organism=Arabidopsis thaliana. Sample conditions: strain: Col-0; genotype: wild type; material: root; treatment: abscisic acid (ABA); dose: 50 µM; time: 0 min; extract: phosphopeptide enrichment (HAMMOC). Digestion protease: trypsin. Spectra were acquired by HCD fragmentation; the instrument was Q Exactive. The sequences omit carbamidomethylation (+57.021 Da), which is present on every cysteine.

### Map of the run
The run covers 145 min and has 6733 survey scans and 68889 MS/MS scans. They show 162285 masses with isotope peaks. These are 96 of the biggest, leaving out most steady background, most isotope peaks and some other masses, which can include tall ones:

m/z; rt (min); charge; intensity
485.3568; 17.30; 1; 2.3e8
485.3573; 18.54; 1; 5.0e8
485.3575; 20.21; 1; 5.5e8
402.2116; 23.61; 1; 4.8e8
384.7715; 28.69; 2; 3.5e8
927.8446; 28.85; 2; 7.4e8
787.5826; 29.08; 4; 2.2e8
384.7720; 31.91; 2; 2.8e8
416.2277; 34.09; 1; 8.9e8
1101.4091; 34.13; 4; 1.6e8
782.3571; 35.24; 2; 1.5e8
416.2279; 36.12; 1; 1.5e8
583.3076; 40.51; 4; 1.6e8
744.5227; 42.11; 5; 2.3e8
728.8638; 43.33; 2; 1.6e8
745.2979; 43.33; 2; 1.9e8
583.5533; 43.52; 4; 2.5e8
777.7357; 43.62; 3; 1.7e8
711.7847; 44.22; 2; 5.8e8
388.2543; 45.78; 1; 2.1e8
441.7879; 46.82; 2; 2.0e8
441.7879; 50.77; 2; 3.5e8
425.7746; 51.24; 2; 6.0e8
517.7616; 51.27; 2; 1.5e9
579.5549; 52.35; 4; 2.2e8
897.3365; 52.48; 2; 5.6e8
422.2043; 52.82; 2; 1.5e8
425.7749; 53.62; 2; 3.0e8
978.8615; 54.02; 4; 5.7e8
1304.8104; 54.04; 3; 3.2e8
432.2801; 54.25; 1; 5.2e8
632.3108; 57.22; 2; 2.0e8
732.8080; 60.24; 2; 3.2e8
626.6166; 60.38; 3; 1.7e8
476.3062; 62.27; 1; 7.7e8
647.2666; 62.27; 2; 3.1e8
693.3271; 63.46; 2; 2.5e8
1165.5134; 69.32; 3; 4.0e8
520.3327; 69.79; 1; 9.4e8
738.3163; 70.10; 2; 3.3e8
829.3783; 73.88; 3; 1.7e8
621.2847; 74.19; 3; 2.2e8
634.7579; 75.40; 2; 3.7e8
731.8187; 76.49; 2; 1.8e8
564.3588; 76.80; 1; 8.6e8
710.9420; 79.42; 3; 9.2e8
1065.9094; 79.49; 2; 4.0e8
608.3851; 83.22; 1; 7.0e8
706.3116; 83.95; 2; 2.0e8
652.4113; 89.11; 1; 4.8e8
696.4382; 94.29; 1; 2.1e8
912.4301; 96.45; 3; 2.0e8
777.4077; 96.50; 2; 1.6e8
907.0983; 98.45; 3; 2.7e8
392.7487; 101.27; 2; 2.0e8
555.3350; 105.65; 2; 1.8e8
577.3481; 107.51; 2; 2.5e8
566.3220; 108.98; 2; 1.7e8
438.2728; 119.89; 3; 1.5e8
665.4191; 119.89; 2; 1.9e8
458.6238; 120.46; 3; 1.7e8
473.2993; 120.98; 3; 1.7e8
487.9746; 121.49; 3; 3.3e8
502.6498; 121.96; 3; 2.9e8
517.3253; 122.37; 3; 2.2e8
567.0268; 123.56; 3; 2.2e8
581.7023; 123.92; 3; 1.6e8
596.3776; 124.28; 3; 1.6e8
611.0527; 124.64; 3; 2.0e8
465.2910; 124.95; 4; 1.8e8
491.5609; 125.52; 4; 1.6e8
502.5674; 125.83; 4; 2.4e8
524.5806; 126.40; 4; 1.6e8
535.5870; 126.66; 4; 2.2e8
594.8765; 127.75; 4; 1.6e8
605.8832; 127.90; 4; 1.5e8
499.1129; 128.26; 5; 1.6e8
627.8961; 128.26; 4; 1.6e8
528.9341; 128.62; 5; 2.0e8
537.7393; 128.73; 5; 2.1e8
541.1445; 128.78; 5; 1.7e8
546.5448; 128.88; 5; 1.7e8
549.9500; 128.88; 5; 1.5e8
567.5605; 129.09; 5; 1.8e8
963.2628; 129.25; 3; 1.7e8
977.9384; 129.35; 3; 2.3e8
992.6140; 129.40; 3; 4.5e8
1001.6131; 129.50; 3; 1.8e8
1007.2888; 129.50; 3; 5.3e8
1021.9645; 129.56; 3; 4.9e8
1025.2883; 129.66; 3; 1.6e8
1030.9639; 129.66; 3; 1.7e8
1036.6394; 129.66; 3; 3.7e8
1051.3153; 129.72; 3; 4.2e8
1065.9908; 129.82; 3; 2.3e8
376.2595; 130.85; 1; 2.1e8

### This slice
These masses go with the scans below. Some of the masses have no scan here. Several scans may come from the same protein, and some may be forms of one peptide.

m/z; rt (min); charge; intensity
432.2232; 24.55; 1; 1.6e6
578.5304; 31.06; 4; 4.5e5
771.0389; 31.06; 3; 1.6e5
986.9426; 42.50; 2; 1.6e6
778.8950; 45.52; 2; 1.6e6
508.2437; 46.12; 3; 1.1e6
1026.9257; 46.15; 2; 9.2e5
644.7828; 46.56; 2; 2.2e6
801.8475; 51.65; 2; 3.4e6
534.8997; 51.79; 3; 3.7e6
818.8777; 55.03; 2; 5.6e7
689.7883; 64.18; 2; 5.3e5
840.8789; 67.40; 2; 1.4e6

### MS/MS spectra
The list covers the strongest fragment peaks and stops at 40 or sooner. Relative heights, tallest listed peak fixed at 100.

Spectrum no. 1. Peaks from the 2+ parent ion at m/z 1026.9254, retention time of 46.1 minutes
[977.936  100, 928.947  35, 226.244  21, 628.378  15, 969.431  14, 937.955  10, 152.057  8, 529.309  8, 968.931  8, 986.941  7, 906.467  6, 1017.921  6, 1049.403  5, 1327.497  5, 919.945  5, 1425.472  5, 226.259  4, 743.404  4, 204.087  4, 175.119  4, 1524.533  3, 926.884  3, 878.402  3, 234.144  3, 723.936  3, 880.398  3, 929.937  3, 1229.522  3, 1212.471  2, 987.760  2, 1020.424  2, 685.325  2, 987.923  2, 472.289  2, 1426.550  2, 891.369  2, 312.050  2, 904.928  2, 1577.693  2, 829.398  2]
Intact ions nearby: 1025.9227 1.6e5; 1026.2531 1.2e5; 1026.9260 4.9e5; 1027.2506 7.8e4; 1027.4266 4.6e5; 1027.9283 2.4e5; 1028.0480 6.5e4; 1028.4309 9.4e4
Peak identities:
| m/z | ion |
|---|---|
| 175.119 | y1 |
| 472.289 | y4 |
| 529.309 | y5 |
| 628.378 | y6 |
| 685.325 | b7 |
| 743.404 | y7 |
| 891.369 | y15++ |
| 906.467 | y8 |
| 926.884 | y16++ |
| 977.936 | parent-H3PO4++ |
| 1017.921 | parent-H2O++ |
| 1049.403 | b10-H3PO4 |
| 1212.471 | b11-H3PO4 |
| 1327.497 | b12-H3PO4 |
| 1425.472 | b12 |
| 1524.533 | b13 |
Candidate: AEAAGERS(ph)NT(ph)YDVGPVTR
Posterior probability: 99%
Other contenders: none
Source protein: SUN domain-containing protein 2 (SUN2, Q9SG79)

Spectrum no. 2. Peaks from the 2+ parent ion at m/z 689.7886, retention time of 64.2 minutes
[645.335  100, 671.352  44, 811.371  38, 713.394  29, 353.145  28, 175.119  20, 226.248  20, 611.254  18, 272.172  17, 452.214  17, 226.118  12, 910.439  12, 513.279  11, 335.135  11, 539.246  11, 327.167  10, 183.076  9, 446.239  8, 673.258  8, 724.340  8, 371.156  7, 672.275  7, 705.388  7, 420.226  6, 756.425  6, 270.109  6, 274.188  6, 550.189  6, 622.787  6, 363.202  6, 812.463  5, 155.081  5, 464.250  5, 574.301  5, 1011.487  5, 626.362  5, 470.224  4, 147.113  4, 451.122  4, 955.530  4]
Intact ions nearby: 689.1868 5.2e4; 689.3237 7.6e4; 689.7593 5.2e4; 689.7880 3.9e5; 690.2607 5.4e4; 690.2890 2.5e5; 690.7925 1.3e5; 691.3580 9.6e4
Peak identities:
| m/z | ion |
|---|---|
| 175.119 | y1 |
| 183.076 | b2-H3PO4 |
| 270.109 | b3-H3PO4 |
| 272.172 | y2 |
| 371.156 | b4-H3PO4 |
| 451.122 | b4-H2O |
| 470.224 | b5-H3PO4 |
| 513.279 | y5-H3PO4 |
| 550.189 | b5-H2O |
| 611.254 | y5 |
| 626.362 | y6-H3PO4 |
| 713.394 | y7-H3PO4 |
| 724.340 | y6 |
| 811.371 | y7 |
| 812.463 | y8-H3PO4 |
| 910.439 | y8 |
| 1011.487 | y9 |
Candidate: (ac)-S(ph)ASTVSITAS(ph)PR
Posterior probability: 55%
Other contenders: (ac)-SAS(ph)TVSITAS(ph)PR 35%
Positional isomers that this scan does not fully resolve.
Source protein: SUN domain-containing protein 2 (SUN2, Q9SG79)

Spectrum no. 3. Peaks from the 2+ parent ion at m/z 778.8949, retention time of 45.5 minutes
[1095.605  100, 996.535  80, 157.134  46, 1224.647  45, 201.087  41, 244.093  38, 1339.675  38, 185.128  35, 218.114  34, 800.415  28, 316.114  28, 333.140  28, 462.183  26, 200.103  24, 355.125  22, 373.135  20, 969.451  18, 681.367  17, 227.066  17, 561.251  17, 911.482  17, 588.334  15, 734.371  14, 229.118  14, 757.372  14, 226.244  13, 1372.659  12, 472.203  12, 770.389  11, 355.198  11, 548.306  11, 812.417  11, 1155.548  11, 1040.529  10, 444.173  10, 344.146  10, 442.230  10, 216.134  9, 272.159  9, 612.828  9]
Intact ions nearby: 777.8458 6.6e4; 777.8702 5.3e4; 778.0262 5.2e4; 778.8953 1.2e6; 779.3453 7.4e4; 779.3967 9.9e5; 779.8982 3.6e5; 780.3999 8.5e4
Peak identities:
| m/z | ion |
|---|---|
| 157.134 | a2 |
| 185.128 | b2 |
| 200.103 | y2-H2O |
| 201.087 | y2-NH3 |
| 216.134 | int. SK |
| 218.114 | y2 |
| 229.118 | int. VE |
| 244.093 | int. DQ |
| 272.159 | b3 |
| 316.114 | y3-NH3 |
| 333.140 | y3 |
| 344.146 | int. VED |
| 355.125 | int. EDQ-H2O |
| 355.198 | b4-H2O |
| 373.135 | int. EDQ |
| 442.230 | b5-H2O |
| 444.173 | y4-H2O |
| 462.183 | y4 |
| 472.203 | int. VEDQ |
| 548.306 | b11++ |
| 561.251 | y5 |
| 588.334 | b6 |
| 612.828 | b12++ |
| 734.371 | b14++ |
| 757.372 | y7 |
| 800.415 | b8 |
| 969.451 | y9 |
| 996.535 | b10 |
| 1095.605 | b11 |
| 1224.647 | b12 |
| 1339.675 | b13 |
| 1372.659 | y13 |
Candidate: ALSTSKPDPVVEDQA
Posterior probability: 99%
Other contenders: none
Source protein: Small ribosomal subunit protein uS5x (RPS2C, P49688)

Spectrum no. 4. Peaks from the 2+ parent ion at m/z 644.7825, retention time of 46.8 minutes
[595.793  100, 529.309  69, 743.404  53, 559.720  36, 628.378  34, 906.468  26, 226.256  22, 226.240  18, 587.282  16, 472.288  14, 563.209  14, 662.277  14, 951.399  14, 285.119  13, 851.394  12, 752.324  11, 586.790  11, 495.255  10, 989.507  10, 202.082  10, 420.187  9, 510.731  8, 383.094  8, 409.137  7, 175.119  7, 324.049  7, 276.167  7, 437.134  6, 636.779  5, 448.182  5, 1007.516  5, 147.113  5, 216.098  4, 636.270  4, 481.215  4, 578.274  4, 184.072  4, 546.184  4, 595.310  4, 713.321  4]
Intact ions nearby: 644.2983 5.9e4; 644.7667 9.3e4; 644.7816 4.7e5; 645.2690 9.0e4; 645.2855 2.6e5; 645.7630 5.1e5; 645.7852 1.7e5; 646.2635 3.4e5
Relative to scan 1, the neutral mass is about 764.29 Da lighter. Recurring here: scan 1's y1, y4, y5, y6, y7 and y8.
Peak identities:
| m/z | ion |
|---|---|
| 175.119 | y1 |
| 184.072 | b2-H3PO4 |
| 216.098 | int. NT |
| 276.167 | y2 |
| 285.119 | b3-H3PO4 |
| 383.094 | b3 |
| 448.182 | b4-H3PO4 |
| 472.288 | y4 |
| 495.255 | y9-H2O++ |
| 529.309 | y5 |
| 563.209 | b5-H3PO4 |
| 595.793 | parent-H3PO4++ |
| 628.378 | y6 |
| 636.270 | parent-NH3++ |
| 662.277 | b6-H3PO4 |
| 743.404 | y7 |
| 906.468 | y8 |
| 989.507 | y9-H2O |
| 1007.516 | y9 |
Candidate: S(ph)NTYDVGPVTR
Posterior probability: 55%
Other contenders: SNT(ph)YDVGPVTR 45%
Positional isomers that this scan does not fully resolve.
Source protein: SUN domain-containing protein 2 (SUN2, Q9SG79)

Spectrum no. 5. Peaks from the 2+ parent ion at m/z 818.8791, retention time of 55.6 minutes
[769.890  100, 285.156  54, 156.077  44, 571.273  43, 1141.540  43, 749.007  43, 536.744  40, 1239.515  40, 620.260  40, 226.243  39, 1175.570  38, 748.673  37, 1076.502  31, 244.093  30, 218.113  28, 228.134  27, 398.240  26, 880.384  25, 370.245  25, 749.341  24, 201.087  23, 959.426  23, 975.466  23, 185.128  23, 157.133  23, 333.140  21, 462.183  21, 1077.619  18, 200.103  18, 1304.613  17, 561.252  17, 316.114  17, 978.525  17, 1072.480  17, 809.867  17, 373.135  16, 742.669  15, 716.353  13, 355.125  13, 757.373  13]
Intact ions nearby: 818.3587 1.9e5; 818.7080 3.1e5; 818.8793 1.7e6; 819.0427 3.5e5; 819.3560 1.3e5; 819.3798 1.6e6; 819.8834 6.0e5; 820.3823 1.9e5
Peak identities:
| m/z | ion |
|---|---|
| 157.133 | a2 |
| 185.128 | b2 |
| 200.103 | y2-H2O |
| 201.087 | y2-NH3 |
| 218.113 | y2 |
| 316.114 | y3-NH3 |
| 333.140 | y3 |
| 355.125 | int. EDQ-H2O |
| 373.135 | int. EDQ |
| 462.183 | y4 |
| 561.252 | y5 |
| 757.373 | y7 |
| 769.890 | parent-H3PO4++ |
| 809.867 | parent-H2O++ |
| 880.384 | b8 |
| 959.426 | b9-H2O |
| 978.525 | b10-H3PO4 |
| 1076.502 | b10 |
| 1175.570 | b11 |
| 1304.613 | b12 |
Candidate: ALS(ph)TSKPDPVVEDQA
Posterior probability: 40%
Other contenders: ALSTS(ph)KPDPVVEDQA 30%; ALST(ph)SKPDPVVEDQA 20%
Positional isomers that this scan does not fully resolve.
Source protein: Small ribosomal subunit protein uS5x (RPS2C, P49688)

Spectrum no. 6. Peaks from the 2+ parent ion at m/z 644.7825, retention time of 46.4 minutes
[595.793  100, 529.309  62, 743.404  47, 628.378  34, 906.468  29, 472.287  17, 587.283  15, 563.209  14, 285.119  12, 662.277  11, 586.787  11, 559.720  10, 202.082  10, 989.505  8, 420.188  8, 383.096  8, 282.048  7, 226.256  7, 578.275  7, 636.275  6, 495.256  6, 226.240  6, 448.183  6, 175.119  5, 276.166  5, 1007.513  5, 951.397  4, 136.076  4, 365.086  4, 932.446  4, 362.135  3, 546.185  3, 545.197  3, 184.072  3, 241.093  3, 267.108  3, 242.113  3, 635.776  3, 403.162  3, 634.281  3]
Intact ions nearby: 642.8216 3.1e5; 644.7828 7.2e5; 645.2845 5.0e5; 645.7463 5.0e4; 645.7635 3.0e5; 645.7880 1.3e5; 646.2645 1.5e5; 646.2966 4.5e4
Compared with scan 1, this peptide measures about 764.29 Da lighter. Recurring here: that scan's y1, y4, y5, y6, y7 and y8.
Peak identities:
| m/z | ion |
|---|---|
| 136.076 | imm Y |
| 175.119 | y1 |
| 184.072 | b2-H3PO4 |
| 276.166 | y2 |
| 282.048 | b2 |
| 285.119 | b3-H3PO4 |
| 365.086 | b3-H2O |
| 383.096 | b3 |
| 448.183 | b4-H3PO4 |
| 472.287 | y4 |
| 495.256 | y9-H2O++ |
| 529.309 | y5 |
| 563.209 | b5-H3PO4 |
| 595.793 | parent-H3PO4++ |
| 628.378 | y6 |
| 635.776 | parent-H2O++ |
| 662.277 | b6-H3PO4 |
| 743.404 | y7 |
| 906.468 | y8 |
| 989.505 | y9-H2O |
| 1007.513 | y9 |
Candidate: S(ph)NTYDVGPVTR
Posterior probability: 85%
Other contenders: SNT(ph)YDVGPVTR 10%
Positional isomers that this scan does not fully resolve.
Source protein: SUN domain-containing protein 2 (SUN2, Q9SG79)

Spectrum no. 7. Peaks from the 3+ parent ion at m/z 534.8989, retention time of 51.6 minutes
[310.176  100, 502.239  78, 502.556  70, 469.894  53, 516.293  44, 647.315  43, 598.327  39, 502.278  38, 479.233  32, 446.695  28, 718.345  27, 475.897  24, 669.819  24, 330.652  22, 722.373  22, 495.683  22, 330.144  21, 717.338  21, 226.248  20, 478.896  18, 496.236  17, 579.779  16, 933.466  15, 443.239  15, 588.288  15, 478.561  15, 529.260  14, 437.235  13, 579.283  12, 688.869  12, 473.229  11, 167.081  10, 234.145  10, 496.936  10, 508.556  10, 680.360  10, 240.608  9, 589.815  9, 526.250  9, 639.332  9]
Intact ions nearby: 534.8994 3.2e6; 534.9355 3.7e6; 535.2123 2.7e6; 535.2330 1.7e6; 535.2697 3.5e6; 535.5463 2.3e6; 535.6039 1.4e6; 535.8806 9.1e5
Peak identities:
| m/z | ion |
|---|---|
| 167.081 | b2-H3PO4 |
| 234.145 | y2 |
| 330.144 | b3-H3PO4 |
| 479.233 | y12+++ |
| 502.239 | parent-H3PO4+++ |
| 579.283 | y10-H2O++ |
| 579.779 | y10-NH3++ |
| 588.288 | y10++ |
| 669.819 | y11++ |
| 680.360 | y6 |
| 718.345 | y12++ |
Candidate: S(ph)PYQEHTDFLASK
Posterior probability: 90%
Other contenders: none
Source protein: Small ribosomal subunit protein uS5x (RPS2C, P49688)

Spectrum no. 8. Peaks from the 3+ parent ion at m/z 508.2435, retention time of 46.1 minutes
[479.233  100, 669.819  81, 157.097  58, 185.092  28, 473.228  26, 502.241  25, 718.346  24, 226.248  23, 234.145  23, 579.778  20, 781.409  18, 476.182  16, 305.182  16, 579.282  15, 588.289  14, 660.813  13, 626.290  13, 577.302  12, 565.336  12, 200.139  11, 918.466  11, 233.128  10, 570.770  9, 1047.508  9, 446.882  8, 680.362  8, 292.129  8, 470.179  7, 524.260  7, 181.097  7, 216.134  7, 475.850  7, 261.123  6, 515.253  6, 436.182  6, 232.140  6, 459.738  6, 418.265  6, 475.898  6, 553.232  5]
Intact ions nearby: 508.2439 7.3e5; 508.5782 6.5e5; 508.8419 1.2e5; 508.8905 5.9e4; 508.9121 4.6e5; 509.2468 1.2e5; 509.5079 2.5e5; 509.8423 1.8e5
Against scan 7, the neutral mass is about 79.97 Da lighter. Shared peaks include scan 7's y2, y6, y10++, y11++, y12++ and y12+++.
Peak identities:
| m/z | ion |
|---|---|
| 157.097 | a2 |
| 185.092 | b2 |
| 216.134 | y2-H2O |
| 233.128 | int. PY-CO |
| 234.145 | y2 |
| 261.123 | int. PY |
| 292.129 | int. YQ |
| 305.182 | y3 |
| 418.265 | y4 |
| 446.882 | y11+++ |
| 459.738 | y8++ |
| 479.233 | y12+++ |
| 502.241 | parent-H2O+++ |
| 515.253 | y9-H2O++ |
| 524.260 | y9++ |
| 553.232 | b9++ |
| 565.336 | y5 |
| 579.282 | y10-H2O++ |
| 579.778 | y10-NH3++ |
| 588.289 | y10++ |
| 660.813 | y11-H2O++ |
| 669.819 | y11++ |
| 680.362 | y6 |
| 718.346 | y12++ |
| 781.409 | y7 |
| 918.466 | y8 |
| 1047.508 | y9 |
Candidate: SPYQEHTDFLASK
Posterior probability: 99%
Other contenders: none
Source protein: Small ribosomal subunit protein uS5x (RPS2C, P49688)

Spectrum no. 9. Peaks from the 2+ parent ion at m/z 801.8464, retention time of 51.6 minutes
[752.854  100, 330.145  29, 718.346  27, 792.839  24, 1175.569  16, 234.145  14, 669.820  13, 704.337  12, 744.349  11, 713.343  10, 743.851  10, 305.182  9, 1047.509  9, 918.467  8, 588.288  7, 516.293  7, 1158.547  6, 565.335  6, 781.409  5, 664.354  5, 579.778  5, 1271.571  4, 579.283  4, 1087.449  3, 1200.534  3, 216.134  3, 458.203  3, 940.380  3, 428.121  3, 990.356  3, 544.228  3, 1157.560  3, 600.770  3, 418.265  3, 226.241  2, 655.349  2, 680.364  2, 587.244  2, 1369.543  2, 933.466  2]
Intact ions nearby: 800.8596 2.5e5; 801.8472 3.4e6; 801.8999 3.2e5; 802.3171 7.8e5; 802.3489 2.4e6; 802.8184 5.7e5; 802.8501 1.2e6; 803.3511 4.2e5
Same neutral mass as scan 7, at another charge and at about the same time. Shared peaks include that scan's y2, y6, y10++, y11++ and y12++.
Peak identities:
| m/z | ion |
|---|---|
| 216.134 | y2-H2O |
| 234.145 | y2 |
| 305.182 | y3 |
| 330.145 | b3-H3PO4 |
| 418.265 | y4 |
| 428.121 | b3 |
| 458.203 | b4-H3PO4 |
| 544.228 | b9-H3PO4++ |
| 565.335 | y5 |
| 579.283 | y10-H2O++ |
| 579.778 | y10-NH3++ |
| 587.244 | b5-H3PO4 |
| 588.288 | y10++ |
| 600.770 | b10-H3PO4++ |
| 669.820 | y11++ |
| 680.364 | y6 |
| 718.346 | y12++ |
| 752.854 | parent-H3PO4++ |
| 781.409 | y7 |
| 792.839 | parent-H2O++ |
| 918.467 | y8 |
| 940.380 | b8-H3PO4 |
| 1047.509 | y9 |
| 1087.449 | b9-H3PO4 |
| 1157.560 | y10-H2O |
| 1158.547 | y10-NH3 |
| 1175.569 | y10 |
| 1200.534 | b10-H3PO4 |
| 1271.571 | b11-H3PO4 |
| 1369.543 | b11 |
Candidate: S(ph)PYQEHTDFLASK
Posterior probability: 99%
Other contenders: none
Source protein: Small ribosomal subunit protein uS5x (RPS2C, P49688)

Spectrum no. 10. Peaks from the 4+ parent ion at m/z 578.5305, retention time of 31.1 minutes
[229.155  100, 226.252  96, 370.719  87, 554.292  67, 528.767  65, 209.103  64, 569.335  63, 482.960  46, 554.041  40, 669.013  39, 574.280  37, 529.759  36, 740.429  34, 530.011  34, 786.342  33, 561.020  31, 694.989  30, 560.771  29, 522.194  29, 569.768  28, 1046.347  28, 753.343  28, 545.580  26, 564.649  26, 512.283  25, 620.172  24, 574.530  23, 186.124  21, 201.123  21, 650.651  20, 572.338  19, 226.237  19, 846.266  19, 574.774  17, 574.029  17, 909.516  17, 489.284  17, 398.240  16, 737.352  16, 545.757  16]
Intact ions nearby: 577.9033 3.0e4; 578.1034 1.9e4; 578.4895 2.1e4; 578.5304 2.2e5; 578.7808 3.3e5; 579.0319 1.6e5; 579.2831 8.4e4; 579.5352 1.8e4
Peak identities:
| m/z | ion |
|---|---|
| 186.124 | int. GK |
| 209.103 | b2 |
| 229.155 | y2 |
| 370.719 | y8++ |
| 398.240 | int. KPTA |
| 489.284 | y15+++ |
| 512.283 | int. PAGTGK |
| 522.194 | b5-H3PO4 |
| 554.041 | parent-H3PO4++++ |
| 554.292 | parent-H3PO4++++ iso1 |
| 560.771 | y21++++ |
| 561.020 | y21++++ iso1 |
| 564.649 | y17+++ |
| 569.335 | y12++ |
| 572.338 | y6 |
| 574.029 | parent-H2O++++ |
| 574.280 | parent-H2O++++ iso1 |
| 574.530 | parent-H2O++++ iso2 |
| 620.172 | b5 |
| 694.989 | b20+++ |
| 737.352 | b14-H3PO4++ |
| 740.429 | y8 |
| 786.342 | b14++ |
| 846.266 | b7 |
| 1046.347 | b9 |
Candidate: AHDS(ph)EPEAEKPTAKPAGTGKPL
Posterior probability: 90%
Other contenders: none
Source protein: Eukaryotic translation initiation factor 5B (AT9943_LOCUS5686, A0A7G2E3E1)

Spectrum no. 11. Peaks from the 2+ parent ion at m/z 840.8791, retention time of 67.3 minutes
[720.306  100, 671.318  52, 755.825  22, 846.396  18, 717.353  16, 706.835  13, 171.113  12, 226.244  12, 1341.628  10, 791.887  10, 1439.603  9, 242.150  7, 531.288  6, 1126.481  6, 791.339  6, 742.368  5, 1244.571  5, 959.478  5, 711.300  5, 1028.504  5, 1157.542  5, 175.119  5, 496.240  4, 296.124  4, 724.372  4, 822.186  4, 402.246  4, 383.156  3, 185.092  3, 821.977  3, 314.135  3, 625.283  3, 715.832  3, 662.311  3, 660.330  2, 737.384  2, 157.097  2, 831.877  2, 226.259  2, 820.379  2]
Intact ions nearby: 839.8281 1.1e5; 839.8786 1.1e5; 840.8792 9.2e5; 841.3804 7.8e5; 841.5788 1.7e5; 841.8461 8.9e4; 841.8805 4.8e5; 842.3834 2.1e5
Peak identities:
| m/z | ion |
|---|---|
| 157.097 | int. PS-CO |
| 171.113 | b2 |
| 175.119 | y1 |
| 185.092 | int. PS |
| 242.150 | b3 |
| 296.124 | int. PSE-H2O |
| 314.135 | int. PSE |
| 402.246 | y3 |
| 531.288 | y4 |
| 660.330 | y5 |
| 671.318 | y12-H3PO4++ |
| 706.835 | y13-H3PO4++ |
| 711.300 | y12-H2O++ |
| 717.353 | y6 |
| 720.306 | y12++ |
| 737.384 | b8-H3PO4 |
| 755.825 | y13++ |
| 791.887 | parent-H3PO4++ |
| 831.877 | parent-H2O++ |
| 846.396 | y7 |
| 959.478 | y8 |
| 1028.504 | y9-H3PO4 |
| 1126.481 | y9 |
| 1157.542 | y10-H3PO4 |
| 1244.571 | y11-H3PO4 |
| 1341.628 | y12-H3PO4 |
| 1439.603 | y12 |
Candidate: GLAPSES(ph)IEGEENLR
Posterior probability: 99%
Other contenders: none
Source protein: Eukaryotic translation initiation factor 5B (AT9943_LOCUS5686, A0A7G2E3E1)

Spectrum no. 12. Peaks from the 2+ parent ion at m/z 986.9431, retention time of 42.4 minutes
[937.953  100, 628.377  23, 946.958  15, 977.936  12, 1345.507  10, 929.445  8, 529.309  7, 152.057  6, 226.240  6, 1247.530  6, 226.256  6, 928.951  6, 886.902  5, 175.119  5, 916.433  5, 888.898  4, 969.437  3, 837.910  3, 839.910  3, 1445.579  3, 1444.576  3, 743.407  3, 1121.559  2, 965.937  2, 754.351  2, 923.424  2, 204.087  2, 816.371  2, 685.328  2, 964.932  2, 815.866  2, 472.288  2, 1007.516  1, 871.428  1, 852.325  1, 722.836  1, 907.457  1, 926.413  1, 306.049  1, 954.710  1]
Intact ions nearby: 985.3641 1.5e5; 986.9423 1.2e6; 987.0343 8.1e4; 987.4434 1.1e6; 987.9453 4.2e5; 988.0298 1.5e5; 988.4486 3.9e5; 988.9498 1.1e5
Against scan 1, this peptide measures about 79.96 Da lighter. Shared peaks include scan 1's b7, y1, y4, y5, y6 and y7. Moved by the same mass, divided by the ion's charge: scan 1's b12 to 1345.507, b13 to 1444.576, y16++ to 886.902.
Peak identities:
| m/z | ion |
|---|---|
| 175.119 | y1 |
| 472.288 | y4 |
| 529.309 | y5 |
| 628.377 | y6 |
| 685.328 | b7 |
| 722.836 | y12++ |
| 743.407 | y7 |
| 754.351 | b8-H3PO4 |
| 815.866 | y14++ |
| 816.371 | y14++ iso1 |
| 837.910 | y16-H3PO4++ |
| 852.325 | b8 |
| 886.902 | y16++ |
| 937.953 | parent-H3PO4++ |
| 969.437 | b10-H3PO4 |
| 977.936 | parent-H2O++ |
| 1007.516 | y9 |
| 1121.559 | y10 |
| 1247.530 | b12-H3PO4 |
| 1345.507 | b12 |
| 1444.576 | b13 |
| 1445.579 | b13 iso1 |
Candidate: AEAAGERS(ph)NTYDVGPVTR
Posterior probability: 99%
Other contenders: none
Source protein: SUN domain-containing protein 2 (SUN2, Q9SG79)

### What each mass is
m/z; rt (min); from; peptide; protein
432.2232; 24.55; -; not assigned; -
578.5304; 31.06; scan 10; AHDS(ph)EPEAEKPTAKPAGTGKPL; Eukaryotic translation initiation factor 5B (A0A7G2E3E1)
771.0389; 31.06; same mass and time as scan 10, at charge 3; AHDS(ph)EPEAEKPTAKPAGTGKPL; Eukaryotic translation initiation factor 5B (A0A7G2E3E1)
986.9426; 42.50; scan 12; AEAAGERS(ph)NTYDVGPVTR; SUN2
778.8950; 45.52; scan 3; ALSTSKPDPVVEDQA; RPS2C
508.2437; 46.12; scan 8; SPYQEHTDFLASK; RPS2C
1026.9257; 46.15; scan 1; AEAAGERS(ph)NT(ph)YDVGPVTR; SUN2
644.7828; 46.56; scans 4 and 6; S(ph)NTYDVGPVTR (site uncertain); SUN2
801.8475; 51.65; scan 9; S(ph)PYQEHTDFLASK; RPS2C
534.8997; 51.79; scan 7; S(ph)PYQEHTDFLASK; RPS2C
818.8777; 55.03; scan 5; ALS(ph)TSKPDPVVEDQA (site uncertain); RPS2C
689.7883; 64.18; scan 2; (ac)-S(ph)ASTVSITAS(ph)PR (site uncertain); SUN2
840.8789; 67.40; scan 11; GLAPSES(ph)IEGEENLR; Eukaryotic translation initiation factor 5B (A0A7G2E3E1)

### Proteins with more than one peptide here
- Scans 1, 2, 4, 6 and 12: 3 peptides of SUN domain-containing protein 2 (SUN2, Q9SG79). These scans cover residues 2-13 and 56-73 of its 455 residues.
- Scans 3, 5, 7, 8 and 9: 2 peptides of Small ribosomal subunit protein uS5x (RPS2C, P49688). These scans cover residues 258-285 of its 285 residues.
- Scans 10 and 11: 2 peptides of Eukaryotic translation initiation factor 5B (AT9943_LOCUS5686, A0A7G2E3E1). These scans cover residues 638-659 and 690-704 of its 1311 residues.